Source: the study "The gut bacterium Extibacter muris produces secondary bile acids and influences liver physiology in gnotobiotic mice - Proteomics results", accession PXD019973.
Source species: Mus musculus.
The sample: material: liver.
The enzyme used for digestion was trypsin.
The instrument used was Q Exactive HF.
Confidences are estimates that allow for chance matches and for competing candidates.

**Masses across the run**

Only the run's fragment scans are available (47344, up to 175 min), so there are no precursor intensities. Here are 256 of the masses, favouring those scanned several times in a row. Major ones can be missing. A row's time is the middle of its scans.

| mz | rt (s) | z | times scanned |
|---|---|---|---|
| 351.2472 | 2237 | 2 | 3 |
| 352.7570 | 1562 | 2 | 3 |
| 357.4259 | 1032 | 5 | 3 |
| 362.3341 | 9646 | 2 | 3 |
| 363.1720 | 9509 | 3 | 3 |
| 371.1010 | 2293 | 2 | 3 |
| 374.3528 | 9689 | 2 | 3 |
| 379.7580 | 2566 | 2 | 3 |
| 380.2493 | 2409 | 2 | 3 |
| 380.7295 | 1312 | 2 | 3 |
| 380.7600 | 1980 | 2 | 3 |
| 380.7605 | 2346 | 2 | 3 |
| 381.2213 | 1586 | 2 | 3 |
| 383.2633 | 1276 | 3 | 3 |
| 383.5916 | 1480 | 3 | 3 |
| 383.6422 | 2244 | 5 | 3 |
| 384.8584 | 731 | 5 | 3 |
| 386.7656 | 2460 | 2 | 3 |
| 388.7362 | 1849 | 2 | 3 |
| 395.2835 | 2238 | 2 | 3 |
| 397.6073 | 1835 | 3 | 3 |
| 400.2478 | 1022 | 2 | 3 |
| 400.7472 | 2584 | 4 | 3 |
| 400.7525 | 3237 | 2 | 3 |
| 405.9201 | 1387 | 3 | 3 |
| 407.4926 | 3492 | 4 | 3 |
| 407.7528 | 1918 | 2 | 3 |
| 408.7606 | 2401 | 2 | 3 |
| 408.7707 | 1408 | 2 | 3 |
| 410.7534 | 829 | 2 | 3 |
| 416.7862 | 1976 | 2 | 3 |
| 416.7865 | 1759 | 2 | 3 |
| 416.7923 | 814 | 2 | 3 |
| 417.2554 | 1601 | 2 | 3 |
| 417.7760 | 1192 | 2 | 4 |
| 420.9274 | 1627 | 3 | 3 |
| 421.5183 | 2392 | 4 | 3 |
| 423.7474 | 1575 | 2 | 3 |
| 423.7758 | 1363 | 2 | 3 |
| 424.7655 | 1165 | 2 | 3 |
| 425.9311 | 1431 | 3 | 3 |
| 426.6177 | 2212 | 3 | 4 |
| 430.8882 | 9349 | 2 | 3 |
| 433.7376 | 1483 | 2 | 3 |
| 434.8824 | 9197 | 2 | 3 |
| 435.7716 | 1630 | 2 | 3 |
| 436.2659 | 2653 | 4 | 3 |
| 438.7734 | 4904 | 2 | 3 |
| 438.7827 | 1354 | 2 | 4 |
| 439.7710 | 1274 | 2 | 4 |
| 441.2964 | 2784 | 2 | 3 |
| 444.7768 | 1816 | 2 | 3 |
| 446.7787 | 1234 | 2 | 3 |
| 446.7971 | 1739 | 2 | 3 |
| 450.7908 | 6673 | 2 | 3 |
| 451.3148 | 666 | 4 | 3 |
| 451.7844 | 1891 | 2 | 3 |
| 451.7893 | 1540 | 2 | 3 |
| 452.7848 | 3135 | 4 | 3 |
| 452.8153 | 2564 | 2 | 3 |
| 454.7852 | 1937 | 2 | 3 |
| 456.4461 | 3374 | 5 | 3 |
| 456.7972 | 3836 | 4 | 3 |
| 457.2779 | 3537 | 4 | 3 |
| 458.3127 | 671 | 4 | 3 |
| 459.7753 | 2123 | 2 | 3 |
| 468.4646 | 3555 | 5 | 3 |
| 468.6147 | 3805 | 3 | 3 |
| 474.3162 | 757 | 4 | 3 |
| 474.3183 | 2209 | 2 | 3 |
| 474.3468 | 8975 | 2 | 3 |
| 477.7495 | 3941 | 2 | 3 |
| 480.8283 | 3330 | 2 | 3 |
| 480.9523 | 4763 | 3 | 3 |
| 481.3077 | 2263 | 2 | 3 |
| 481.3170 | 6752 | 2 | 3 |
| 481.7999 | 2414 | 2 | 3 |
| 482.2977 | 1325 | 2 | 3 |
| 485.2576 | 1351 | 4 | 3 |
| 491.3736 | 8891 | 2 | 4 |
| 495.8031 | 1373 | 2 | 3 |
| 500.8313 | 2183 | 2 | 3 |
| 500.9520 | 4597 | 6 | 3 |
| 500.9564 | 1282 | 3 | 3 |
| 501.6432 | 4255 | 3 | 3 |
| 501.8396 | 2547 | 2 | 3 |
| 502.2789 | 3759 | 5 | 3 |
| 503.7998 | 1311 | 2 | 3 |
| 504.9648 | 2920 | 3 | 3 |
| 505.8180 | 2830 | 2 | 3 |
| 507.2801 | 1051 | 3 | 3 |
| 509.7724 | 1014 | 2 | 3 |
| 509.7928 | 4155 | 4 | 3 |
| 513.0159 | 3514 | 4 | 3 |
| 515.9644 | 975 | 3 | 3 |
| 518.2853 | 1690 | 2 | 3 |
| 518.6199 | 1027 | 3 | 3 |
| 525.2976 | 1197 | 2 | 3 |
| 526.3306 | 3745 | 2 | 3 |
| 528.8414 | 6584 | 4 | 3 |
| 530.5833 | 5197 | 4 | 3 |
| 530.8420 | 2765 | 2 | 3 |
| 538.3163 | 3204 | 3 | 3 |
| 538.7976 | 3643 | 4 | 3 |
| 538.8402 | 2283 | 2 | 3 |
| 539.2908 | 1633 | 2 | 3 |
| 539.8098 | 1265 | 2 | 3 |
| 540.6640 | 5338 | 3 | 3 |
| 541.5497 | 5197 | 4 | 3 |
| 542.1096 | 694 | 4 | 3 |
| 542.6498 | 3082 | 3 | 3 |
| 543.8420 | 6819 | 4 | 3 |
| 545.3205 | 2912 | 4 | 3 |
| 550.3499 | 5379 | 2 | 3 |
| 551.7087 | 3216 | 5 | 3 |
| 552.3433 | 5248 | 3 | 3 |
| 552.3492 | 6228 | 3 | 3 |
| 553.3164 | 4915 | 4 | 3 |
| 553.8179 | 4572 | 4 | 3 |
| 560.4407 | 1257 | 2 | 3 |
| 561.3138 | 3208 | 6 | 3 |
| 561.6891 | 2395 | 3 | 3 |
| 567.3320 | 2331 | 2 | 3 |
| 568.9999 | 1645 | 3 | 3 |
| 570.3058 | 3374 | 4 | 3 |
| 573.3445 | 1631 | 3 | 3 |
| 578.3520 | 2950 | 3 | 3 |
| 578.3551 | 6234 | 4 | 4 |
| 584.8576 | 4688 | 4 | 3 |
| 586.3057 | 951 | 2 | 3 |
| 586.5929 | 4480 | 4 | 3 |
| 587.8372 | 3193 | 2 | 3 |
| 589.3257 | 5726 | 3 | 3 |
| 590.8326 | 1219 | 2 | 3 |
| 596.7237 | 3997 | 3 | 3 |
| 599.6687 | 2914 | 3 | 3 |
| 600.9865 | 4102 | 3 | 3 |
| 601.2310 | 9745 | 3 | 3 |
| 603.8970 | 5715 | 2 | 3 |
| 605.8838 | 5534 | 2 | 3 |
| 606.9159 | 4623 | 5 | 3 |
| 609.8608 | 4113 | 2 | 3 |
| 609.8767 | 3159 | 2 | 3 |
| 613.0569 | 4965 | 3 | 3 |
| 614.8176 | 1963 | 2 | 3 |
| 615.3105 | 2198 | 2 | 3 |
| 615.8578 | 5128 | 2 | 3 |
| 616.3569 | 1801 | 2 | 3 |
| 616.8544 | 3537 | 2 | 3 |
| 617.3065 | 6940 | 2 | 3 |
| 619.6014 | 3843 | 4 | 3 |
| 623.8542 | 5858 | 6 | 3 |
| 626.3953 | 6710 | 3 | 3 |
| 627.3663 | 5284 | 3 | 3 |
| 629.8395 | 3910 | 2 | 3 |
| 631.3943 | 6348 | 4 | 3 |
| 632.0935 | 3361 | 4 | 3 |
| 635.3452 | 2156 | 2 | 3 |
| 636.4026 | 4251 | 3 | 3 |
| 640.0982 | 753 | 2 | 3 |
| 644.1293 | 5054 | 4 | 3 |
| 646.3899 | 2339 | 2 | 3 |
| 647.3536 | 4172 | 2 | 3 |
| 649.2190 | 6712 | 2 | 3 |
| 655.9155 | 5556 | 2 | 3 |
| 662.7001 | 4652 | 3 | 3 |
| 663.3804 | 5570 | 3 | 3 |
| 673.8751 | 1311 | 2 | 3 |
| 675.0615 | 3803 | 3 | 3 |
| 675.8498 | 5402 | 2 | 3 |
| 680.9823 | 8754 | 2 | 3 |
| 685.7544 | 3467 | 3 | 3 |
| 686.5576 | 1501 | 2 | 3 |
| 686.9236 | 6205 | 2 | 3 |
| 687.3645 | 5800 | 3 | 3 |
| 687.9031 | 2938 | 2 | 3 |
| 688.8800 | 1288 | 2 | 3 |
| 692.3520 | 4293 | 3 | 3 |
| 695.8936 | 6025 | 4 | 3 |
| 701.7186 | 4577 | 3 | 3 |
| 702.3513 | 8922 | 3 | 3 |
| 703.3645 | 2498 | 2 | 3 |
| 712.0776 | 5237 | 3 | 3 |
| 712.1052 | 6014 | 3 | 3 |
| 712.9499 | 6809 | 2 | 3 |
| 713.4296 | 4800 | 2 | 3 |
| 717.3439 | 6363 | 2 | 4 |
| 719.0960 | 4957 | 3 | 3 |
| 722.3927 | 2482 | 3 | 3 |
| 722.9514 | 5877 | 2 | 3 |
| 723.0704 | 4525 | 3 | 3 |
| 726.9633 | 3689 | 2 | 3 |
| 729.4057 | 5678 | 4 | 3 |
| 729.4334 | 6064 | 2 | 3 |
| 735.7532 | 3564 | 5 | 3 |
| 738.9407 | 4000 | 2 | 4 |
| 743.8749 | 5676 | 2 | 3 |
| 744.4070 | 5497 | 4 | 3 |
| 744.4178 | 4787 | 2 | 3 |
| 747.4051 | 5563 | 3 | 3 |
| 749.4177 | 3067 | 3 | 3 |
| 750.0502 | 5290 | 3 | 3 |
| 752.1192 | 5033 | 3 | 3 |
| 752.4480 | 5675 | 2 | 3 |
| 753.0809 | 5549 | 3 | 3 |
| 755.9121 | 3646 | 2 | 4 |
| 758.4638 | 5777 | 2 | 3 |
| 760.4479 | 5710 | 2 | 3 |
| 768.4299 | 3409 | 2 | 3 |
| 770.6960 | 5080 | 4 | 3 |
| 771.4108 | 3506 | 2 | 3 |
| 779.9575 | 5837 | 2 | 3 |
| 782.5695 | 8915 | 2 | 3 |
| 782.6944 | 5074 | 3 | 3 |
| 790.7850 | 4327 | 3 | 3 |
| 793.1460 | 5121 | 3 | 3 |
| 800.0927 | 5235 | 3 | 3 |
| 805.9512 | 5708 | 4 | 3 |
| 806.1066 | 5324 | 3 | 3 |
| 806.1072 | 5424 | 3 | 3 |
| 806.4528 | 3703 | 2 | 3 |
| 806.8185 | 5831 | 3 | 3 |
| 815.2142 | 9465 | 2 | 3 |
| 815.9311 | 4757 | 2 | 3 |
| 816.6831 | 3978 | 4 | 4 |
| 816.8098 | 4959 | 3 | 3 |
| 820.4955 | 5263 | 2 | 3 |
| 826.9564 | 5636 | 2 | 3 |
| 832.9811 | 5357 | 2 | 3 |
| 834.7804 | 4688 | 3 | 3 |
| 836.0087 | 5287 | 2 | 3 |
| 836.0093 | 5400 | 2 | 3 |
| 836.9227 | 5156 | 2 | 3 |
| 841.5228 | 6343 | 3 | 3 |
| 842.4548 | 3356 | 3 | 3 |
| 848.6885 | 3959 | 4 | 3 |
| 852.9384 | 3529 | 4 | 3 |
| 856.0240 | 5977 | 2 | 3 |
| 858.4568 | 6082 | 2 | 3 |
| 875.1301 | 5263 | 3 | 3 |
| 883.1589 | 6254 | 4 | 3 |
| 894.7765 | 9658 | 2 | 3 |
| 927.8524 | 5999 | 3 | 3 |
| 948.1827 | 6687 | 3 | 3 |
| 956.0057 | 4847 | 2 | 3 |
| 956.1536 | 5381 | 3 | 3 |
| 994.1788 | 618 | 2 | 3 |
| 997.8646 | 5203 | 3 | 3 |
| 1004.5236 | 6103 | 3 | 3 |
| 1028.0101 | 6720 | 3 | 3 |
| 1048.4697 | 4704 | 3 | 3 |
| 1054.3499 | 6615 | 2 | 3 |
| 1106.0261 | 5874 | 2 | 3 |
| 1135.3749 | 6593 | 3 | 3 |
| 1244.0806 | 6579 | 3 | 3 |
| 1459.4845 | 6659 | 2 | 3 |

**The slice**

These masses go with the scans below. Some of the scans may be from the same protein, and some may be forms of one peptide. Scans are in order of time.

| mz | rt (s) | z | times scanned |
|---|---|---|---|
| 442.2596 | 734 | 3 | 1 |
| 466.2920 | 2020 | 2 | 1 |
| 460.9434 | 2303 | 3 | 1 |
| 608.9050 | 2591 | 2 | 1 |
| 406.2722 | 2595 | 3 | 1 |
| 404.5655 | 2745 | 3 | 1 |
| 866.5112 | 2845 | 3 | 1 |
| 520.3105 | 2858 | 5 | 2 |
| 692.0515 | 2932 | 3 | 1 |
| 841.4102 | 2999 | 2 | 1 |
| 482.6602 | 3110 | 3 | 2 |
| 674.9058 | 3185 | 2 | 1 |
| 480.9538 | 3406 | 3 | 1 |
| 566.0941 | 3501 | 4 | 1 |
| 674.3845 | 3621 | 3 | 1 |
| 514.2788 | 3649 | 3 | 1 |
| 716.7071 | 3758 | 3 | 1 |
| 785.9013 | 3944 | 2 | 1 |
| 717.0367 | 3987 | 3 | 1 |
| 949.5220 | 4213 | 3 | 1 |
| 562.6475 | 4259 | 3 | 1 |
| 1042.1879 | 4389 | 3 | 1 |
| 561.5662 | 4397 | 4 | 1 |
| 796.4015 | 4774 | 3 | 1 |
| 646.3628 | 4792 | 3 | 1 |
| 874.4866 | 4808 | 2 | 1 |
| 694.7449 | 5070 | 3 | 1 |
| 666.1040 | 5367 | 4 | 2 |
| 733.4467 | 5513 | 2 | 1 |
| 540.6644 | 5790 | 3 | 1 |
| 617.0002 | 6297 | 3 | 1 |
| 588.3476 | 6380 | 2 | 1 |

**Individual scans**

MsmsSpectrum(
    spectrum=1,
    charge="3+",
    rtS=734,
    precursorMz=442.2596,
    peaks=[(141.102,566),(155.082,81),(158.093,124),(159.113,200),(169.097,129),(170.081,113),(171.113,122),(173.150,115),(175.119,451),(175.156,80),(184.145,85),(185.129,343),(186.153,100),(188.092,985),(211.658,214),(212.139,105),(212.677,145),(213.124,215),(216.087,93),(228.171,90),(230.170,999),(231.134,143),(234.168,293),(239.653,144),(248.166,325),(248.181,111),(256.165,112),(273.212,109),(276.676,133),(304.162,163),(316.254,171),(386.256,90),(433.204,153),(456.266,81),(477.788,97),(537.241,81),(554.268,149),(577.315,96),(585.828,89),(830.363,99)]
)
Rank 1: RPQGDK[TMT6plex]APAR
Reliability: 65%
Source protein: Dystroglycan 1 (Dag1, Q62165), if the peptide is right
Peak annotations: 230.170 -> tag ion; 175.119 -> y1; 554.268 -> b5; 158.093 -> y1-NH3; 386.256 -> y5++; 537.241 -> b5-NH3; 456.266 -> b6++

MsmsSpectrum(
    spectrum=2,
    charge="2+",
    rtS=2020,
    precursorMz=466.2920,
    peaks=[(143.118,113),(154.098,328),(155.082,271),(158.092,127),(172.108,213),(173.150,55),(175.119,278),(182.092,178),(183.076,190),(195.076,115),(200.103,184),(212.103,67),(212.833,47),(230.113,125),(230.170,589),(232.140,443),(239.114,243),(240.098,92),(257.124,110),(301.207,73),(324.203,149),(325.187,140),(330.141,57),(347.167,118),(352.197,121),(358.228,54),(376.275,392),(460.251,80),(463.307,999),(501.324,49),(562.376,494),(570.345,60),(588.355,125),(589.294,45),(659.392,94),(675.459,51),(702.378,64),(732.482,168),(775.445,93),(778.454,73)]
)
Rank 1: QAGLVSK[TMT6plex]
Reliability: 99%
Source protein: Enoyl-CoA hydratase, mitochondrial (Echs1, Q8BH95)
Peak annotations: 463.307 -> y2; 230.170 -> tag ion; 562.376 -> y3; 376.275 -> y1; 239.114 -> b3-H2O; 172.108 -> a2; 183.076 -> b2-NH3; 200.103 -> b2; 182.092 -> b2-H2O; 732.482 -> y5; 352.197 -> b4-H2O; 257.124 -> b3; 240.098 -> b3-NH3; 358.228 -> y5-NH3++; 675.459 -> y4

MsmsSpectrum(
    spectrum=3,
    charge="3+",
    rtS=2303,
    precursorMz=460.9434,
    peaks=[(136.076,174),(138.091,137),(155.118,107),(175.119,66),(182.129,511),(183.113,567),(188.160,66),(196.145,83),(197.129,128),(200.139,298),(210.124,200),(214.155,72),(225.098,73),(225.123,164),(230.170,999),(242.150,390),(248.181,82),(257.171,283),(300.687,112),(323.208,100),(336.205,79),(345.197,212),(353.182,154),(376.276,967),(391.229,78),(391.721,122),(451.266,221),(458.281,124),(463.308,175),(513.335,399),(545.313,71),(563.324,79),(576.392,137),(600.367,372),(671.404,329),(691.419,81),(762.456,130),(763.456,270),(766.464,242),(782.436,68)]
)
Rank 1: QVLQLQASHK[TMT6plex]
Reliability: 80%
Source protein: Ribosome-binding protein 1 (Rrbp1, Q99PL5), if the peptide is right
Peak annotations: 230.170 -> tag ion; 376.276 -> y1; 513.335 -> y2; 242.150 -> internal LQ; 600.367 -> y3; 671.404 -> y4; 200.139 -> a2; 257.171 -> y2++; 451.266 -> b4-H2O; 210.124 -> b2-H2O; 391.721 -> y5-NH3++; 300.687 -> y3++; 323.208 -> b3-H2O; 336.205 -> y4++; 391.229 -> y5-H2O++; 225.098 -> internal SH; 214.155 -> internal LQ-CO; 782.436 -> y5-NH3

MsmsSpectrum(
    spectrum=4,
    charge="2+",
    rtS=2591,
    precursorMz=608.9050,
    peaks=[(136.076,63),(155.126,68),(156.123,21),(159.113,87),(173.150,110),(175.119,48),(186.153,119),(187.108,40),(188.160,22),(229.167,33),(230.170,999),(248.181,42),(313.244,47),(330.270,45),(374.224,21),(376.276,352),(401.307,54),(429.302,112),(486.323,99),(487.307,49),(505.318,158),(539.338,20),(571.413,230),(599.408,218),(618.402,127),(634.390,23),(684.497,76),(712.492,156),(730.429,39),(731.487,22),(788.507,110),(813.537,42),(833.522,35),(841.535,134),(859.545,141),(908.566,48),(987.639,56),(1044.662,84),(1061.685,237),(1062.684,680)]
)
Rank 1: [TMT6plex]-KAGLLEK[TMT6plex]
Reliability: 65%
Other possibilities: K[TMT6plex]AGLLEK[TMT6plex], probability 25%
Source protein: Arginase-1 (Arg1, Q61176)
Peak annotations, assuming the first: 230.170 -> tag ion; 376.276 -> y1; 571.413 -> a4; 599.408 -> b4; 505.318 -> y2; 712.492 -> b5; 859.545 -> y6; 841.535 -> b6; 618.402 -> y3; 429.302 -> b2; 788.507 -> y5; 486.323 -> b3; 684.497 -> a5; 401.307 -> a2; 487.307 -> y2-H2O; 330.270 -> a1; 813.537 -> a6; 731.487 -> y4

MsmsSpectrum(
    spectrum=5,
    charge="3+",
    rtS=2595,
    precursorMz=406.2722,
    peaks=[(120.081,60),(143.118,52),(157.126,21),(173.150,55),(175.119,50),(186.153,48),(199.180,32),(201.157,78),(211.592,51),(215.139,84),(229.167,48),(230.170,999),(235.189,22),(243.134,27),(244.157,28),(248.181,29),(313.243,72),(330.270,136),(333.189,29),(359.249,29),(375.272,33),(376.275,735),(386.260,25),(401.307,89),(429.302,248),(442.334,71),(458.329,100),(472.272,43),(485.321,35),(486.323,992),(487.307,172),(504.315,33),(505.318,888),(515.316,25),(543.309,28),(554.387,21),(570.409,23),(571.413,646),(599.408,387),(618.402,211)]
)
Rank 1: K[TMT6plex]AGLLEK[TMT6plex]
Reliability: 80%
Source protein: Arginase-1 (Arg1, Q61176), if the peptide is right
Peak annotations: 230.170 -> tag ion; 486.323 -> b3; 505.318 -> y2; 376.275 -> y1; 571.413 -> a4; 599.408 -> b4; 429.302 -> b2; 618.402 -> y3; 487.307 -> y2-H2O; 330.270 -> a1; 458.329 -> a3; 401.307 -> a2; 215.139 -> internal LE-CO; 359.249 -> y1-NH3; 244.157 -> y2-H2O++; 243.134 -> internal LE

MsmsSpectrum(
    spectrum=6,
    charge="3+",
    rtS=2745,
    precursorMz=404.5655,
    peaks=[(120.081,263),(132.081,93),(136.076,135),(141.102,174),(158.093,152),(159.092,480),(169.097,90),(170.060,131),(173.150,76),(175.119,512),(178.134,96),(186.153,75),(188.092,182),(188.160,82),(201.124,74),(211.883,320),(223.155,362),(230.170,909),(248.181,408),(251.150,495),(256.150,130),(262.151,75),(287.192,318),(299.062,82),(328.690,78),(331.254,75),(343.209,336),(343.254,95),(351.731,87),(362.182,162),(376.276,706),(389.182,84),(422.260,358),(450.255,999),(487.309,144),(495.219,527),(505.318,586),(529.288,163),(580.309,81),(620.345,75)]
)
Rank 1: HLEDIVEK[TMT6plex]
Reliability: 98%
Source protein: Ribosome-binding protein 1 (Rrbp1, Q99PL5)
Peak annotations: 230.170 -> tag ion; 376.276 -> y1; 505.318 -> y2; 495.219 -> b4; 251.150 -> b2; 223.155 -> a2; 362.182 -> b3-H2O; 487.309 -> y2-H2O

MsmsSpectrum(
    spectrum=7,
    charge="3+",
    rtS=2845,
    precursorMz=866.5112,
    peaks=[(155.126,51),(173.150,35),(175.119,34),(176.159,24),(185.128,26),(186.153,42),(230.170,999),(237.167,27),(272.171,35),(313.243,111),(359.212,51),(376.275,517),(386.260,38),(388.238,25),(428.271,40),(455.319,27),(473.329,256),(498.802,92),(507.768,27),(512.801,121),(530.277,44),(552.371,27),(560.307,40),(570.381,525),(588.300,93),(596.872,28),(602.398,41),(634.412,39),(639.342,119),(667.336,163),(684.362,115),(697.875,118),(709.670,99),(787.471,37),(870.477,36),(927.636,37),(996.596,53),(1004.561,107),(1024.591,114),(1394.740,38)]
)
Rank 1: [TMT6plex]-EGNHK[TMT6plex]PGTDYLK[TMT6plex]PPK[TMT6plex]
Reliability: 99%
Source protein: Arginase-1 (Arg1, Q61176)
Peak annotations: 230.170 -> tag ion; 570.381 -> y3; 376.275 -> y1; 473.329 -> y2; 667.336 -> b4; 512.801 -> b5++; 639.342 -> a4; 697.875 -> b9++; 1024.591 -> b5; 996.596 -> a5; 359.212 -> b1; 530.277 -> b3; 602.398 -> y6++; 634.412 -> internal YLK[TMT6plex]; 1394.740 -> b9; 787.471 -> y10++; 927.636 -> y4; 455.319 -> y2-H2O; 552.371 -> y3-H2O; 237.167 -> y2++; 388.238 -> a2

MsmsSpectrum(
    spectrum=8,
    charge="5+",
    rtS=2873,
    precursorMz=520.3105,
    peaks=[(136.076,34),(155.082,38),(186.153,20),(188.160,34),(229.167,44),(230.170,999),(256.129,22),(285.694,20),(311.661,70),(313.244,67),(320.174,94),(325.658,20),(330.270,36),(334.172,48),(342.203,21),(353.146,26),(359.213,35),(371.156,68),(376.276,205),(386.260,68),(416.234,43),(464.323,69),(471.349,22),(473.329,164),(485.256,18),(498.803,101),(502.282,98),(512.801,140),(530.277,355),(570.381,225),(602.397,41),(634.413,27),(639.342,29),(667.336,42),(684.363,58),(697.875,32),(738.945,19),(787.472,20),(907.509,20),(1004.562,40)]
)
The same neutral mass as scan 7, in a different charge state and at about the same time. Recurring here: that scan's b4, b5++, b9++, y1, y2, y3, y6++ and y10++.
Rank 1: [TMT6plex]-EGNHK[TMT6plex]PGTDYLK[TMT6plex]PPK[TMT6plex]
Reliability: 99%
Source protein: Arginase-1 (Arg1, Q61176)
Peak annotations: 230.170 -> tag ion; 530.277 -> b3; 570.381 -> y3; 376.276 -> y1; 473.329 -> y2; 512.801 -> b5++; 502.282 -> a3; 464.323 -> y4++; 371.156 -> internal PGTD; 334.172 -> b4++; 416.234 -> b2; 667.336 -> b4; 602.397 -> y6++; 155.082 -> internal PG; 359.213 -> b1; 136.076 -> imm(Y); 697.875 -> b9++; 639.342 -> a4; 634.413 -> internal YLK[TMT6plex]; 256.129 -> internal PGT; 471.349 -> internal LK[TMT6plex]; 342.203 -> b5+++; 325.658 -> b4-NH3++; 285.694 -> y3++; 787.472 -> y10++; 738.945 -> y9++

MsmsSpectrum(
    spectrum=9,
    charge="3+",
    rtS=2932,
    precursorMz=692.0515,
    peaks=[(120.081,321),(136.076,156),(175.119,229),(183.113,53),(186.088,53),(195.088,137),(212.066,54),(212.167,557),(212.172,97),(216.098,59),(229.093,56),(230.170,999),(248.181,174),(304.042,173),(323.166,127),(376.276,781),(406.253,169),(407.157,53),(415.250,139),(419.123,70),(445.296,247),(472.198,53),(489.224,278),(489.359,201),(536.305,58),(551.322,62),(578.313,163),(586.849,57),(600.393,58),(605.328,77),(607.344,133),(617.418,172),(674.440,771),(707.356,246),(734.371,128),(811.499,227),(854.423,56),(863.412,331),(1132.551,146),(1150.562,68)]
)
Rank 1: SK[TMT6plex]C[Carbamidomethyl]EELSSLHGQLK[TMT6plex]
Reliability: 99%
Source protein: Ribosome-binding protein 1 (Rrbp1, Q99PL5)
Peak annotations: 230.170 -> tag ion; 376.276 -> y1; 674.440 -> y4; 863.412 -> b5; 445.296 -> b2; 811.499 -> y5; 489.359 -> y2; 617.418 -> y3; 406.253 -> y5++; 1132.551 -> b8-H2O; 195.088 -> internal HG; 734.371 -> b4; 605.328 -> b3; 419.123 -> internal C[Carbamidomethyl]EE; 1150.562 -> b8; 600.393 -> y3-NH3; 186.088 -> internal GQ

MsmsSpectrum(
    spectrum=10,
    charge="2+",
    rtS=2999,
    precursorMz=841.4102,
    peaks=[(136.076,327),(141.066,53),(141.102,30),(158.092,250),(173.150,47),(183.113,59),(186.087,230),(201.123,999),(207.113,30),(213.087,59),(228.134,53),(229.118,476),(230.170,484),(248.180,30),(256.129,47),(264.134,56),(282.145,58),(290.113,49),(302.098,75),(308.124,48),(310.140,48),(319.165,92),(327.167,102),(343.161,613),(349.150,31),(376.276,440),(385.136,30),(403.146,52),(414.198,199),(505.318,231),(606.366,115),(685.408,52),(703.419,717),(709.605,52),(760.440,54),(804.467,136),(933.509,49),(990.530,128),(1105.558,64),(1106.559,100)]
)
Rank 1: no peptide assigned

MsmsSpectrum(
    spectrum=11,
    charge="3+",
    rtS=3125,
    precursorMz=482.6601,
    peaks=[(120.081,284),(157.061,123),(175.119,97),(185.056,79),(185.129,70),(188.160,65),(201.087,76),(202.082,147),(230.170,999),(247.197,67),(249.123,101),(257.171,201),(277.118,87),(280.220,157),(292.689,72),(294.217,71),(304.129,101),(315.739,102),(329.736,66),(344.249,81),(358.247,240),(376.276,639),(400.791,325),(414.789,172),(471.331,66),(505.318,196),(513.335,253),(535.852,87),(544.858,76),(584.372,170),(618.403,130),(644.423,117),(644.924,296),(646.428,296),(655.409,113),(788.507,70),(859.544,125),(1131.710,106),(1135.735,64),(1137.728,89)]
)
Rank 1: [TMT6plex]-K[TMT6plex]AGLLEK[TMT6plex]
Reliability: 99%
Source protein: Arginase-1 (Arg1, Q61176)
Peak annotations: 230.170 -> tag ion; 376.276 -> y1; 358.247 -> b3++; 505.318 -> y2; 414.789 -> b4++; 618.403 -> y3; 859.544 -> y6; 535.852 -> b6++; 294.217 -> b1++; 788.507 -> y5; 471.331 -> b5++; 329.736 -> b2++

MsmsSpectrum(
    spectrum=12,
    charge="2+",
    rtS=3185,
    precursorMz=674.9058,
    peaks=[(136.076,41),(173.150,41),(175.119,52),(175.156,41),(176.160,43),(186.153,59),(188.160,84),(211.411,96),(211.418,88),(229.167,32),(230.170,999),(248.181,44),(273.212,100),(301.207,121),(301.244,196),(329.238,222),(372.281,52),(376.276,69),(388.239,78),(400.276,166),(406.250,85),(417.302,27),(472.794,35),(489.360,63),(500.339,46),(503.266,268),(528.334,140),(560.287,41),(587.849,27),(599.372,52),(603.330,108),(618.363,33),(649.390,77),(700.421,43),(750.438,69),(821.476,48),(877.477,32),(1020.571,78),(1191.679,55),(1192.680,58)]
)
Rank 1: [TMT6plex]-VAQATC[Carbamidomethyl]K[TMT6plex]L
Reliability: 99%
Source protein: Hydroxymethylglutaryl-CoA lyase, mitochondrial (Hmgcl, P38060)
Peak annotations: 230.170 -> tag ion; 329.238 -> b1; 301.244 -> a1; 400.276 -> b2; 528.334 -> b3; 1020.571 -> y7; 649.390 -> y3; 750.438 -> y4; 489.360 -> y2; 599.372 -> b4; 372.281 -> a2; 821.476 -> y5; 500.339 -> a3; 700.421 -> b5

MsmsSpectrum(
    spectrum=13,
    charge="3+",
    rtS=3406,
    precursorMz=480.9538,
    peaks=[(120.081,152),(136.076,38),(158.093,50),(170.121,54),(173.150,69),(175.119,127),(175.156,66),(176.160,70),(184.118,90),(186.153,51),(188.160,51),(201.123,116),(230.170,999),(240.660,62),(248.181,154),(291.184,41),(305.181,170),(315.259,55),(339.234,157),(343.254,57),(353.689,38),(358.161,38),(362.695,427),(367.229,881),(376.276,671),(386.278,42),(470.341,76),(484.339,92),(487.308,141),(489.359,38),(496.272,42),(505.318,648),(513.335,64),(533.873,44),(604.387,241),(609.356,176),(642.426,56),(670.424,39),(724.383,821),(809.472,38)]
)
Compared with scan 6, this peptide measures about 229.16 Da heavier. Shared peaks include scan 6's y1 and y2. Moved by the same mass: scan 6's b4 to 724.383.
Rank 1: [TMT6plex]-HLEDIVEK[TMT6plex]
Reliability: 99%
Source protein: Ribosome-binding protein 1 (Rrbp1, Q99PL5)
Peak annotations: 230.170 -> tag ion; 367.229 -> b1; 724.383 -> b4; 376.276 -> y1; 505.318 -> y2; 362.695 -> b4++; 604.387 -> y3; 609.356 -> b3; 305.181 -> b3++; 339.234 -> a1; 487.308 -> y2-H2O; 184.118 -> b1++; 240.660 -> b2++; 358.161 -> internal LED; 353.689 -> b4-H2O++

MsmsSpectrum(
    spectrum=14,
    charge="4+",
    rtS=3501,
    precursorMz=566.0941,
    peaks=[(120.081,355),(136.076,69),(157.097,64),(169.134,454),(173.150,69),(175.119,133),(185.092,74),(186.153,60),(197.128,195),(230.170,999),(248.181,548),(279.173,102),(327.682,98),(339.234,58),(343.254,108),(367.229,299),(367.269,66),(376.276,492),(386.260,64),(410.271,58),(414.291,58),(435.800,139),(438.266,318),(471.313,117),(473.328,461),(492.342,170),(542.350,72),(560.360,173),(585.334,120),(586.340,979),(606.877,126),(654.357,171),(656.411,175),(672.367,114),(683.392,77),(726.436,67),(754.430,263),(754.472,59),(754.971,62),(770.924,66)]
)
Rank 1: [TMT6plex]-LAGDPAPVVNDIHK[TMT6plex]K[TMT6plex]
Reliability: 99%
Source protein: Dystroglycan 1 (Dag1, Q62165)
Peak annotations: 230.170 -> tag ion; 586.340 -> b4; 376.276 -> y1; 754.430 -> b6; 656.411 -> y7++; 492.342 -> y4++; 435.800 -> y3++; 606.877 -> y6++; 471.313 -> b3; 343.254 -> b1; 683.392 -> b5; 726.436 -> a6; 367.269 -> y2++; 754.971 -> y9++ 13C; 754.472 -> y9++; 414.291 -> b2

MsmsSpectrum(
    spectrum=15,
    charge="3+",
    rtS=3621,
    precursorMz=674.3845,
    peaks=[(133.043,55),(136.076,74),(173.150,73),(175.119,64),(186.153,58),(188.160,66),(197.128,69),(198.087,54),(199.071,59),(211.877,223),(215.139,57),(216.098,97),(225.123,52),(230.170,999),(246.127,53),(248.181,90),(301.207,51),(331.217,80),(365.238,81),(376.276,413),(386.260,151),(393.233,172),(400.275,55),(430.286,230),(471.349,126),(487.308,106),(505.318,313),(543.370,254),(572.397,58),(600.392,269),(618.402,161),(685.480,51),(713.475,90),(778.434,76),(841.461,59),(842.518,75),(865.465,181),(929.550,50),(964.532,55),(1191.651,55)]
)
Rank 1: LK[TMT6plex]ELESQVSC[Carbamidomethyl]LEK[TMT6plex]
Reliability: 99%
Source protein: Ribosome-binding protein 1 (Rrbp1, Q99PL5)
Peak annotations: 230.170 -> tag ion; 376.276 -> y1; 505.318 -> y2; 600.392 -> b3; 865.465 -> y5; 618.402 -> y3; 471.349 -> b2; 487.308 -> y2-H2O; 713.475 -> b4; 778.434 -> y4; 842.518 -> b5; 572.397 -> a3; 133.043 -> imm(C(cam)); 964.532 -> y6; 685.480 -> a4; 929.550 -> b6

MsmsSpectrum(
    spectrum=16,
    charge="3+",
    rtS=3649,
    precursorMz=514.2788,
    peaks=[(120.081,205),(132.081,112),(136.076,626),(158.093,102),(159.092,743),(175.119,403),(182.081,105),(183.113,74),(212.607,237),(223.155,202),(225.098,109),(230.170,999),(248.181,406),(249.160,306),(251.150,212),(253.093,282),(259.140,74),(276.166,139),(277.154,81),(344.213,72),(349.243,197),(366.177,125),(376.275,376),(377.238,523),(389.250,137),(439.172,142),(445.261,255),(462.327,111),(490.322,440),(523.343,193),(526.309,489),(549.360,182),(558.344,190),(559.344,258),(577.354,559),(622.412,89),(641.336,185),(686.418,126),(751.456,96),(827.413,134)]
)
Rank 1: [TMT6plex]-FLSHWDHITR
Reliability: 99%
Source protein: Enoyl-CoA hydratase, mitochondrial (Echs1, Q8BH95)
Peak annotations: 230.170 -> tag ion; 159.092 -> imm(W); 577.354 -> b3; 377.238 -> b1; 526.309 -> y4; 490.322 -> b2; 175.119 -> y1; 253.093 -> internal DH; 559.344 -> b3-H2O; 251.150 -> internal HI; 120.081 -> imm(F); 223.155 -> internal HI-CO; 349.243 -> a1; 641.336 -> y5; 549.360 -> a3; 439.172 -> internal HWD; 276.166 -> y2; 389.250 -> y3; 827.413 -> y6; 366.177 -> internal DHI; 462.327 -> a2; 225.098 -> internal SH; 158.093 -> y1-NH3; 259.140 -> y2-NH3

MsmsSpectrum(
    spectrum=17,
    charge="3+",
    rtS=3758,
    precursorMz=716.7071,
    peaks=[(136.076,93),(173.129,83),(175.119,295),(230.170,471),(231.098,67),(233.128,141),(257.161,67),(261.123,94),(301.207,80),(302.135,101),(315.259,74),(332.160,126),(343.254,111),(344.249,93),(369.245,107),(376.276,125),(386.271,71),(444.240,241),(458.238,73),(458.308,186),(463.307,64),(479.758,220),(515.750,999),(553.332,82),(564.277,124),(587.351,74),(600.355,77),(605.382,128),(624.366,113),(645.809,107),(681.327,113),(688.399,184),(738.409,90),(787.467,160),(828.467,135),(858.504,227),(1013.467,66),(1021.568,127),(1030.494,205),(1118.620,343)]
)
Rank 1: [TMT6plex]-RPSANC[Carbamidomethyl]DPYAVTEAIVR
Reliability: 99%
Source protein: Glutamine synthetase (Glul, P15105)
Peak annotations: 515.750 -> b7++; 230.170 -> tag ion; 1118.620 -> y10; 175.119 -> y1; 858.504 -> y8; 1030.494 -> b7; 458.308 -> y4; 688.399 -> y6; 787.467 -> y7; 233.128 -> internal PY-CO; 1021.568 -> y9; 332.160 -> internal PYA; 564.277 -> b8++; 681.327 -> b10++; 624.366 -> b4-NH3; 645.809 -> b9++; 302.135 -> internal TEA; 261.123 -> internal PY; 136.076 -> imm(Y); 738.409 -> b5-NH3; 553.332 -> b3-NH3; 587.351 -> y5; 458.238 -> b6++; 386.271 -> b1; 257.161 -> y2-NH3; 231.098 -> internal TE; 1013.467 -> b7-NH3

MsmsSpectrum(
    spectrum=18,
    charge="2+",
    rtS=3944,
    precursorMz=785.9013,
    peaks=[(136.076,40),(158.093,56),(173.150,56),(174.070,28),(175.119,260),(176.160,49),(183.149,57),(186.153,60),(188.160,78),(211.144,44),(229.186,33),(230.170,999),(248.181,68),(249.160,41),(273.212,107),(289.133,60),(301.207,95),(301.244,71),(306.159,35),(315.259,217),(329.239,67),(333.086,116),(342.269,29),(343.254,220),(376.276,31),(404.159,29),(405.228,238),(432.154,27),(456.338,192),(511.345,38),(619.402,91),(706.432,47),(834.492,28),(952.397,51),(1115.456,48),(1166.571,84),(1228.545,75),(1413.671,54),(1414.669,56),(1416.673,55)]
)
Rank 1: [TMT6plex]-ILYSQC[Carbamidomethyl]GDVMR
Reliability: 99%
Source protein: Myosin light polypeptide 6 (Myl6, Q60605)
Peak annotations: 230.170 -> tag ion; 175.119 -> y1; 405.228 -> y3; 343.254 -> b1; 315.259 -> a1; 456.338 -> b2; 333.086 -> internal C[Carbamidomethyl]GD; 619.402 -> b3; 1166.571 -> b8; 1228.545 -> y10; 289.133 -> y2-NH3; 158.093 -> y1-NH3; 952.397 -> y8; 1115.456 -> y9; 706.432 -> b4; 136.076 -> imm(Y); 306.159 -> y2; 834.492 -> b5; 432.154 -> internal C[Carbamidomethyl]GDV

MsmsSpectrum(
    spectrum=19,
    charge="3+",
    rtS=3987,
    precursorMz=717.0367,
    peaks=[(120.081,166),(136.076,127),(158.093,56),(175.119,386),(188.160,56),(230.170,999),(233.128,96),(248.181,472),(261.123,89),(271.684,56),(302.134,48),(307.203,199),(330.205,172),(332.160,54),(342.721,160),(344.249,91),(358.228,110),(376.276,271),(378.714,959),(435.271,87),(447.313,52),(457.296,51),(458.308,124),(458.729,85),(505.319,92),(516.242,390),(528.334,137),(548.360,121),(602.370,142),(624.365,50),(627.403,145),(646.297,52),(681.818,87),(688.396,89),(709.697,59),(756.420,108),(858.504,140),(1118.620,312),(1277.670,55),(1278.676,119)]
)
Against scan 17, the neutral mass is about 0.99 Da heavier. The peaks in common include that scan's y1, y4, y6, y8 and y10. Shifted by that mass, divided by the ion's charge: scan 17's b6++ to 458.729, b7++ to 516.242, b9++ to 646.297, b10++ to 681.818.
Rank 1: [TMT6plex]-RPSAN[Deamidated]C[Carbamidomethyl]DPYAVTEAIVR
Reliability: 95%
Source protein: Glutamine synthetase (Glul, P15105)
Peak annotations: 230.170 -> tag ion; 378.714 -> b5++; 516.242 -> b7++; 175.119 -> y1; 1118.620 -> y10; 858.504 -> y8; 136.076 -> imm(Y); 458.308 -> y4; 756.420 -> b5; 233.128 -> internal PY-CO; 688.396 -> y6; 261.123 -> internal PY; 681.818 -> b10++; 458.729 -> b6++; 158.093 -> y1-NH3; 332.160 -> internal PYA; 646.297 -> b9++; 624.365 -> b4-NH3; 302.134 -> internal TEA

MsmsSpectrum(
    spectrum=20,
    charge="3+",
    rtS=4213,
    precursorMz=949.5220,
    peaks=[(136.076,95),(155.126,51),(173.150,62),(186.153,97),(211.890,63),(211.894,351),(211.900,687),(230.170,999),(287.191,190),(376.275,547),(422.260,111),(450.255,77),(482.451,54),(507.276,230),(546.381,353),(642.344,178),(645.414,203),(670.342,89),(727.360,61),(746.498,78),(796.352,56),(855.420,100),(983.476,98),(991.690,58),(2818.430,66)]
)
Rank 1: [TMT6plex]-GYGYGQGAGTLSTDK[TMT6plex]GESLGIK[TMT6plex]
Reliability: 99%
Source protein: Cysteine and glycine-rich protein 1 (Csrp1, P97315)
Peak annotations: 230.170 -> tag ion; 376.275 -> y1; 546.381 -> y3; 507.276 -> b3; 645.414 -> y8++; 287.191 -> b1; 642.344 -> a4; 422.260 -> a2; 855.420 -> b6; 983.476 -> b8; 136.076 -> imm(Y); 670.342 -> b4; 746.498 -> y5; 450.255 -> b2; 727.360 -> b5

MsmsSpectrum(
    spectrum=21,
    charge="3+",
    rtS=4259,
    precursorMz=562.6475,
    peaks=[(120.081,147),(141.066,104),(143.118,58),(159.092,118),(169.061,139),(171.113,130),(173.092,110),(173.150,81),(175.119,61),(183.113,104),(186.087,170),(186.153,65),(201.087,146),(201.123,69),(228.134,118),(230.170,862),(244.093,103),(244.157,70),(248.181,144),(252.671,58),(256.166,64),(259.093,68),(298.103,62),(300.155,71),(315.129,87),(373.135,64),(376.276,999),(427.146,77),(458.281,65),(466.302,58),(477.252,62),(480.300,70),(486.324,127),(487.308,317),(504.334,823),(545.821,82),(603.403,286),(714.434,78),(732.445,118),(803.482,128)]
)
Rank 1: ANEELAGVVAEVQK[TMT6plex]
Reliability: 99%
Source protein: Arginase-1 (Arg1, Q61176)
Peak annotations: 376.276 -> y1; 230.170 -> tag ion; 504.334 -> y2; 487.308 -> y2-NH3; 603.403 -> y3; 186.087 -> b2; 201.087 -> internal AE; 169.061 -> b2-NH3; 171.113 -> internal VA; 803.482 -> y5; 486.324 -> y2-H2O; 228.134 -> internal VQ; 732.445 -> y4; 173.092 -> internal AE-CO; 244.093 -> internal NE; 315.129 -> b3; 714.434 -> y4-H2O; 427.146 -> b4-NH3; 300.155 -> internal VAE; 244.157 -> y2-NH3++; 259.093 -> internal EE; 256.166 -> internal GVV; 373.135 -> internal NEE; 298.103 -> b3-NH3; 143.118 -> internal VA-CO; 252.671 -> y2++

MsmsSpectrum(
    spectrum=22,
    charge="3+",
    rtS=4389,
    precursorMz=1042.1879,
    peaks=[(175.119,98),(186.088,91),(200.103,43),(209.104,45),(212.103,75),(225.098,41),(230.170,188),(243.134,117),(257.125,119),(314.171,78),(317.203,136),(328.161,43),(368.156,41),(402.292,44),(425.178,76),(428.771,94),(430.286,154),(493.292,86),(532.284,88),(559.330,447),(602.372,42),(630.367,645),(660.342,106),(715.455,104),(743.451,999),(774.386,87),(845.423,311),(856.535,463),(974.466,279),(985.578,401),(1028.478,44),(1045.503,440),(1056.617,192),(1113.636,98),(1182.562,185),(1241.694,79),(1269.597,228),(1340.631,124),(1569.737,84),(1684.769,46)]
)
Rank 1: [TMT6plex]-SIEALLEAGQAQDTQASHAEANQQQTR
Reliability: 99%
Source protein: Ribosome-binding protein 1 (Rrbp1, Q99PL5)
Peak annotations: 743.451 -> b5; 630.367 -> b4; 856.535 -> b6; 559.330 -> b3; 1045.503 -> y9; 985.578 -> b7; 845.423 -> y7; 974.466 -> y8; 1269.597 -> y11; 1056.617 -> b8; 230.170 -> tag ion; 1182.562 -> y10; 430.286 -> b2; 317.203 -> b1; 1340.631 -> y12; 257.125 -> internal QQ; 243.134 -> internal IE; 660.342 -> y5; 715.455 -> a5; 175.119 -> y1; 1113.636 -> b9; 186.088 -> internal GQ; 532.284 -> y4; 774.386 -> y6; 1569.737 -> y14; 1241.694 -> b10; 314.171 -> internal IEA; 425.178 -> internal SHAE; 1684.769 -> y15; 209.104 -> internal HA; 402.292 -> a2; 1028.478 -> y9-NH3; 200.103 -> internal QA; 328.161 -> internal QAQ; 602.372 -> a4; 225.098 -> internal SH

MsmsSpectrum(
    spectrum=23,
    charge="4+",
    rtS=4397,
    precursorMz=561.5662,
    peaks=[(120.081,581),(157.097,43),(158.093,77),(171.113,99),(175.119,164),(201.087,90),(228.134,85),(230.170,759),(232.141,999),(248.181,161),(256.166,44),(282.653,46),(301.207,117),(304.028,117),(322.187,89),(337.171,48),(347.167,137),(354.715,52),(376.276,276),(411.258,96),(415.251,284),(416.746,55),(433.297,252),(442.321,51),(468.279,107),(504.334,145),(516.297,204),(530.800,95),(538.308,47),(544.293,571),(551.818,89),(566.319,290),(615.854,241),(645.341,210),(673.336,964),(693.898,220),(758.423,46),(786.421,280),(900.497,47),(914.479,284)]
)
Rank 1: [TMT6plex]-ANEELAGVVAEVQK[TMT6plex]N[Deamidated]GR
Reliability: 99%
Source protein: Arginase-1 (Arg1, Q61176)
Peak annotations: 232.141 -> y2; 673.336 -> b4; 230.170 -> tag ion; 544.293 -> b3; 566.319 -> y8++; 415.251 -> b2; 914.479 -> b7; 786.421 -> b5; 615.854 -> y9++; 693.898 -> y11++; 645.341 -> a4; 516.297 -> a3; 175.119 -> y1; 347.167 -> y3; 301.207 -> b1; 171.113 -> internal VA; 530.800 -> y7++; 201.087 -> internal AE; 228.134 -> internal VQ; 158.093 -> y1-NH3; 416.746 -> y5++; 758.423 -> a5; 256.166 -> internal GVV; 157.097 -> internal GV

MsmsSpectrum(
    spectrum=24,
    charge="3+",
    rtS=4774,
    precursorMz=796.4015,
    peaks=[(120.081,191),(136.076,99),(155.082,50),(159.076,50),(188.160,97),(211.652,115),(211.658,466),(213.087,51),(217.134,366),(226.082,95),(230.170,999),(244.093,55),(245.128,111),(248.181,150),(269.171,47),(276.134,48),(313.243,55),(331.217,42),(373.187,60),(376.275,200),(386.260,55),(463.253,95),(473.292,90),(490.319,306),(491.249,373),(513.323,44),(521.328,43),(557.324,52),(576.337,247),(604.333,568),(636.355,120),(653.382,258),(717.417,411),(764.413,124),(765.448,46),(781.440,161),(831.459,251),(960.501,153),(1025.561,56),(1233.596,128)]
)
Rank 1: [TMT6plex]-TC[Carbamidomethyl]LLNETGDEPFQYK[TMT6plex]N
Reliability: 99%
Source protein: Glutamine synthetase (Glul, P15105)
Peak annotations: 230.170 -> tag ion; 604.333 -> b3; 717.417 -> b4; 491.249 -> b2; 217.134 -> internal PF-CO; 490.319 -> y2; 653.382 -> y3; 831.459 -> b5; 576.337 -> a3; 120.081 -> imm(F); 781.440 -> y4; 960.501 -> b6; 1233.596 -> b9; 764.413 -> y4-NH3; 636.355 -> y3-NH3; 245.128 -> internal PF; 136.076 -> imm(Y); 463.253 -> a2; 226.082 -> internal NE-H2O; 473.292 -> y2-NH3; 373.187 -> internal PFQ; 1025.561 -> y6; 244.093 -> internal NE; 159.076 -> internal TG; 276.134 -> internal FQ; 521.328 -> internal YK[TMT6plex]; 331.217 -> b1

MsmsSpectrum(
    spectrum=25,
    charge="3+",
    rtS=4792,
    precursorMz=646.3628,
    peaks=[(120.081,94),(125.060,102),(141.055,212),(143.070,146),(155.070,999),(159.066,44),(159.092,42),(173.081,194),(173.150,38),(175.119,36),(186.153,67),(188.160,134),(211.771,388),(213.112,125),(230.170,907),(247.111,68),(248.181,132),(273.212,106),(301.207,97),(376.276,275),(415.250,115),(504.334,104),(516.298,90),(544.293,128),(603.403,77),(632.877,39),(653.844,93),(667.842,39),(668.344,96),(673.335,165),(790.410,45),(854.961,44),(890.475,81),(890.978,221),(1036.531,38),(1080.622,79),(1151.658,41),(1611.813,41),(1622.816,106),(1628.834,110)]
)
Against scan 21, the neutral mass is about 251.15 Da heavier. Shared peaks include scan 21's y1, y2 and y3.
Rank 1: [TMT6plex]-ANEELAGVVAEVQK[TMT6plex] with a sodium ion in place of a proton (+21.982 Da) (unlocalised)
Reliability: 90%
Source protein: Arginase-1 (Arg1, Q61176)
Peak annotations: 230.170 -> tag ion; 376.276 -> y1; 673.335 -> b4; 544.293 -> b3; 415.250 -> b2; 273.212 -> a1; 504.334 -> y2; 301.207 -> b1; 516.298 -> a3; 1080.622 -> y8; 603.403 -> y3; 1151.658 -> y9; 632.877 -> y10++

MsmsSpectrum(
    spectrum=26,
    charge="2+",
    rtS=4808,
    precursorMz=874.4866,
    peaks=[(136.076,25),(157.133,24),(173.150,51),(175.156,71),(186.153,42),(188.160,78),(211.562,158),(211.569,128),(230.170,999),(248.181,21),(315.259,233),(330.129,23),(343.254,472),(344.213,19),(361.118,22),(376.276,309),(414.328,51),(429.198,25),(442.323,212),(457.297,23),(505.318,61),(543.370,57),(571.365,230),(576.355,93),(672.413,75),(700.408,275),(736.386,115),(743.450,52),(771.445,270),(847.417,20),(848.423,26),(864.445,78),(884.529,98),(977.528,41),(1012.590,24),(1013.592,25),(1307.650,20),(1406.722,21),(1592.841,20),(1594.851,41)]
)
Rank 1: [TMT6plex]-LVEEAIQC[Carbamidomethyl]AEK[TMT6plex]
Reliability: 99%
Source protein: Enoyl-CoA hydratase, mitochondrial (Echs1, Q8BH95)
Peak annotations: 230.170 -> tag ion; 343.254 -> b1; 376.276 -> y1; 700.408 -> b4; 771.445 -> b5; 315.259 -> a1; 571.365 -> b3; 442.323 -> b2; 736.386 -> y4; 884.529 -> b6; 576.355 -> y3; 864.445 -> y5; 672.413 -> a4; 505.318 -> y2; 543.370 -> a3; 743.450 -> a5; 414.328 -> a2; 977.528 -> y6; 429.198 -> internal VEEA; 1013.592 -> b7 13C; 1012.590 -> b7; 330.129 -> internal EEA; 361.118 -> internal C[Carbamidomethyl]AE; 847.417 -> y5-NH3

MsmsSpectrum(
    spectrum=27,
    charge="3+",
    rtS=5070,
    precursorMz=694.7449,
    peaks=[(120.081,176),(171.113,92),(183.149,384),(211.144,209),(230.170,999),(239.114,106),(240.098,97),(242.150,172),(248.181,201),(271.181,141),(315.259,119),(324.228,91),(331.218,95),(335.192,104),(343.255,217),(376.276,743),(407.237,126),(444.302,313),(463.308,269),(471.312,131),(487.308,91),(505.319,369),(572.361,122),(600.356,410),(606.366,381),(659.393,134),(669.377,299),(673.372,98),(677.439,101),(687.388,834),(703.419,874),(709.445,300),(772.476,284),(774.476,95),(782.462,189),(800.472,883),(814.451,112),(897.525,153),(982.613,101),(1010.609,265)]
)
Rank 1: [TMT6plex]-LQESLPILQQPTEK[TMT6plex]
Reliability: 99%
Source protein: Perilipin-3 (Plin3, Q9DBG5)
Peak annotations: 230.170 -> tag ion; 800.472 -> b5; 703.419 -> y4; 687.388 -> b4; 376.276 -> y1; 600.356 -> b3; 183.149 -> internal LP-CO; 606.366 -> y3; 505.319 -> y2; 669.377 -> b4-H2O; 772.476 -> a5; 1010.609 -> b7; 343.255 -> b1; 211.144 -> internal LP; 782.462 -> b5-H2O; 242.150 -> internal LQ; 897.525 -> b6; 659.393 -> a4; 471.312 -> b2; 407.237 -> y5-H2O++; 572.361 -> a3; 315.259 -> a1; 814.451 -> y5-NH3; 982.613 -> a7; 487.308 -> y2-H2O; 324.228 -> internal LPI

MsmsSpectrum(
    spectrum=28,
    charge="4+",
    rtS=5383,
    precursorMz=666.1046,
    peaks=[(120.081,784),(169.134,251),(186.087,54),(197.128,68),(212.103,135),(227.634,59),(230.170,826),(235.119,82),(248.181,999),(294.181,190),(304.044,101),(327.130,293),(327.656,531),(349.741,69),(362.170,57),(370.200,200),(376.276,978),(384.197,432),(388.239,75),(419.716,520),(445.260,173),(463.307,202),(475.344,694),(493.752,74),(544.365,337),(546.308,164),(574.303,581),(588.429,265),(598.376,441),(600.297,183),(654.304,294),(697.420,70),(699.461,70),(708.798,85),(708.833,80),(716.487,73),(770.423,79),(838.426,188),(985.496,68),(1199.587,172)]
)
Rank 1: [TMT6plex]-DHGDLAFVDVPNDSSFQIVK[TMT6plex]
Reliability: 90%
Source protein: Arginase-1 (Arg1, Q61176)
Peak annotations: 376.276 -> y1; 230.170 -> tag ion; 120.081 -> imm(F); 475.344 -> y2; 327.656 -> b4++; 419.716 -> b6++; 384.197 -> b5++; 654.304 -> b4; 327.130 -> internal PND; 588.429 -> y3; 169.134 -> internal VP-CO; 838.426 -> b6; 600.297 -> b9++; 1199.587 -> b9; 212.103 -> internal PN; 716.487 -> y4; 699.461 -> y4-NH3; 985.496 -> b7; 197.128 -> internal VP; 362.170 -> internal FVD

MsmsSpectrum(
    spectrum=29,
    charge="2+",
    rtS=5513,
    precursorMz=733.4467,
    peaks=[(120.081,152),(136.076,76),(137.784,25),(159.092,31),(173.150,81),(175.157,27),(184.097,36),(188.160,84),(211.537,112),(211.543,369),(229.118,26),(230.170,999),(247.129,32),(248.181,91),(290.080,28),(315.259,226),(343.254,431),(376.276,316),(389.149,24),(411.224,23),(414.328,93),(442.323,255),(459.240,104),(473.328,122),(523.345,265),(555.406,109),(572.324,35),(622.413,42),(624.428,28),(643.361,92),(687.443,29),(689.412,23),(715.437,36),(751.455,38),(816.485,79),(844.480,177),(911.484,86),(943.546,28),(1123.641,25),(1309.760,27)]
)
Rank 1: [TMT6plex]-LVLC[Carbamidomethyl]EVFK[TMT6plex]
Reliability: 99%
Source protein: Glutamine synthetase (Glul, P15105)
Peak annotations: 230.170 -> tag ion; 343.254 -> b1; 376.276 -> y1; 523.345 -> y2; 442.323 -> b2; 315.259 -> a1; 844.480 -> b5; 120.081 -> imm(F); 555.406 -> b3; 414.328 -> a2; 911.484 -> y5; 816.485 -> a5; 622.413 -> y3; 751.455 -> y4; 715.437 -> b4; 687.443 -> a4; 943.546 -> b6; 290.080 -> internal C[Carbamidomethyl]E; 229.118 -> internal EV; 1123.641 -> y7; 389.149 -> internal C[Carbamidomethyl]EV

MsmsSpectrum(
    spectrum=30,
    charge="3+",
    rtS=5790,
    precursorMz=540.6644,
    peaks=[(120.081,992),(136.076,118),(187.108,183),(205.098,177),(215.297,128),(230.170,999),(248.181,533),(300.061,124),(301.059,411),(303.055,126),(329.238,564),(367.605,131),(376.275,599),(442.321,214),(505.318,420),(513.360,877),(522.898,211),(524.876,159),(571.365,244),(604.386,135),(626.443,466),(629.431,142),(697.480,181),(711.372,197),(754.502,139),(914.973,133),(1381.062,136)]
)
Rank 1: [TMT6plex]-VLALAGFDVEK[TMT6plex]
Reliability: 99%
Source protein: Protein LZIC (Lzic, Q8K3C3)
Peak annotations: 230.170 -> tag ion; 120.081 -> imm(F); 513.360 -> b3; 376.275 -> y1; 329.238 -> b1; 626.443 -> b4; 505.318 -> y2; 442.321 -> b2; 697.480 -> b5; 205.098 -> internal GF; 754.502 -> b6; 604.386 -> y3

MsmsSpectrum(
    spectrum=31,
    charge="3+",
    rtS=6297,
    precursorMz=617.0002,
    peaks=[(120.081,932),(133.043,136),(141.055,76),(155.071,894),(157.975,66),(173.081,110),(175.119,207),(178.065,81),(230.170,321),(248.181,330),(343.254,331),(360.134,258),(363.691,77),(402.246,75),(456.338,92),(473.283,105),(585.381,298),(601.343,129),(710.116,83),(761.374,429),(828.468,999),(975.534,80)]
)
Rank 1: [TMT6plex]-LLEAGDFIC[Carbamidomethyl]QALNR
Reliability: 99%
Source protein: Hydroxymethylglutaryl-CoA lyase, mitochondrial (Hmgcl, P38060)
Peak annotations: 828.468 -> b6; 120.081 -> imm(F); 761.374 -> y6; 343.254 -> b1; 230.170 -> tag ion; 585.381 -> b3; 360.134 -> internal C[Carbamidomethyl]QA; 175.119 -> y1; 133.043 -> imm(C(cam)); 601.343 -> y5; 473.283 -> y4; 456.338 -> b2; 975.534 -> b7; 402.246 -> y3

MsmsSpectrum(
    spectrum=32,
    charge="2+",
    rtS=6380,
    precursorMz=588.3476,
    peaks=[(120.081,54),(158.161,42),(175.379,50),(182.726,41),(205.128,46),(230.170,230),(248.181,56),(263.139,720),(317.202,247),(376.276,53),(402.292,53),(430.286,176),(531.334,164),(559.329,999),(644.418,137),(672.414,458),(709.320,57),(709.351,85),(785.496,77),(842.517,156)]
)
Rank 1: [TMT6plex]-SLEIIGAPF
Reliability: 99%
Source protein: Arginase-1 (Arg1, Q61176)
Peak annotations: 559.329 -> b3; 263.139 -> y2; 672.414 -> b4; 317.202 -> b1; 230.170 -> tag ion; 430.286 -> b2; 531.334 -> a3; 842.517 -> b6; 644.418 -> a4; 785.496 -> b5; 120.081 -> imm(F); 402.292 -> a2

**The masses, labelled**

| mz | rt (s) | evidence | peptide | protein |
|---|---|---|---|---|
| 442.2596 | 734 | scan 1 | RPQGDK[TMT6plex]APAR (uncertain) | Dag1, if the peptide is right |
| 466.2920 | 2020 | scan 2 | QAGLVSK[TMT6plex] | Echs1 |
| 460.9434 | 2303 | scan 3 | QVLQLQASHK[TMT6plex] (uncertain) | Rrbp1, if the peptide is right |
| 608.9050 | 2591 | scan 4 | [TMT6plex]-KAGLLEK[TMT6plex] (site uncertain) | Arg1 |
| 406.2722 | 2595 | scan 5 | K[TMT6plex]AGLLEK[TMT6plex] (uncertain) | Arg1, if the peptide is right |
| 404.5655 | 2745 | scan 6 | HLEDIVEK[TMT6plex] | Rrbp1 |
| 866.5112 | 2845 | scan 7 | [TMT6plex]-EGNHK[TMT6plex]PGTDYLK[TMT6plex]PPK[TMT6plex] | Arg1 |
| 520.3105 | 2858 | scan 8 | [TMT6plex]-EGNHK[TMT6plex]PGTDYLK[TMT6plex]PPK[TMT6plex] | Arg1 |
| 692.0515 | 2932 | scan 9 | SK[TMT6plex]C[Carbamidomethyl]EELSSLHGQLK[TMT6plex] | Rrbp1 |
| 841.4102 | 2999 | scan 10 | unknown | - |
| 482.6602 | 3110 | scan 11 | [TMT6plex]-K[TMT6plex]AGLLEK[TMT6plex] | Arg1 |
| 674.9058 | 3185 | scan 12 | [TMT6plex]-VAQATC[Carbamidomethyl]K[TMT6plex]L | Hmgcl |
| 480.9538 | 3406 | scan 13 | [TMT6plex]-HLEDIVEK[TMT6plex] | Rrbp1 |
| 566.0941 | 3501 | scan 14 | [TMT6plex]-LAGDPAPVVNDIHK[TMT6plex]K[TMT6plex] | Dag1 |
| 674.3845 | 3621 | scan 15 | LK[TMT6plex]ELESQVSC[Carbamidomethyl]LEK[TMT6plex] | Rrbp1 |
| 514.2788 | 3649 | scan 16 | [TMT6plex]-FLSHWDHITR | Echs1 |
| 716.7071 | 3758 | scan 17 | [TMT6plex]-RPSANC[Carbamidomethyl]DPYAVTEAIVR | Glul |
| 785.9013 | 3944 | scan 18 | [TMT6plex]-ILYSQC[Carbamidomethyl]GDVMR | Myl6 |
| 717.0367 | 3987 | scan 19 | [TMT6plex]-RPSAN[Deamidated]C[Carbamidomethyl]DPYAVTEAIVR | Glul |
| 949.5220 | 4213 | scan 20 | [TMT6plex]-GYGYGQGAGTLSTDK[TMT6plex]GESLGIK[TMT6plex] | Csrp1 |
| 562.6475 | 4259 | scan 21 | ANEELAGVVAEVQK[TMT6plex] | Arg1 |
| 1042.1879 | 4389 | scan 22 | [TMT6plex]-SIEALLEAGQAQDTQASHAEANQQQTR | Rrbp1 |
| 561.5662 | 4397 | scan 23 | [TMT6plex]-ANEELAGVVAEVQK[TMT6plex]N[Deamidated]GR | Arg1 |
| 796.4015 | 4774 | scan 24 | [TMT6plex]-TC[Carbamidomethyl]LLNETGDEPFQYK[TMT6plex]N | Glul |
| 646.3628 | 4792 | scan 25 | [TMT6plex]-ANEELAGVVAEVQK[TMT6plex] plus a sodium ion in place of a proton (+21.982 Da), site not determined | Arg1 |
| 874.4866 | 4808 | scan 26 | [TMT6plex]-LVEEAIQC[Carbamidomethyl]AEK[TMT6plex] | Echs1 |
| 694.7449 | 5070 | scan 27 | [TMT6plex]-LQESLPILQQPTEK[TMT6plex] | Plin3 |
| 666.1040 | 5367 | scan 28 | [TMT6plex]-DHGDLAFVDVPNDSSFQIVK[TMT6plex] | Arg1 |
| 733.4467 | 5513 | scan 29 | [TMT6plex]-LVLC[Carbamidomethyl]EVFK[TMT6plex] | Glul |
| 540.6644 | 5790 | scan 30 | [TMT6plex]-VLALAGFDVEK[TMT6plex] | Lzic |
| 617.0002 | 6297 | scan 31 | [TMT6plex]-LLEAGDFIC[Carbamidomethyl]QALNR | Hmgcl |
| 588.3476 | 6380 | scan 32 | [TMT6plex]-SLEIIGAPF | Arg1 |

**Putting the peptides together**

- Scans 2, 16 and 26: 3 peptides of Enoyl-CoA hydratase, mitochondrial (Echs1, Q8BH95). These scans cover residues 116-125, 205-211 and 218-228 of its 290 residues.
- Scans 4, 7, 8, 11, 21, 23, 25, 28 and 32: 6 peptides of Arginase-1 (Arg1, Q61176). These scans cover residues 7-15, 33-39, 49-68, 76-92 and 309-323 of its 323 residues. Scan 5 may belong here too.
- Scans 6, 9, 13, 15 and 22: 4 peptides of Ribosome-binding protein 1 (Rrbp1, Q99PL5). These scans cover residues 1134-1147, 1162-1201 and 1375-1382 of its 1605 residues. Scan 3 may belong here too.
- Scans 12 and 31: 2 peptides of Hydroxymethylglutaryl-CoA lyase, mitochondrial (Hmgcl, P38060). These scans cover residues 299-312 and 318-325 of its 325 residues.
- Scans 17, 19, 24 and 29: 3 peptides of Glutamine synthetase (Glul, P15105). These scans cover residues 96-103 and 341-373 of its 373 residues.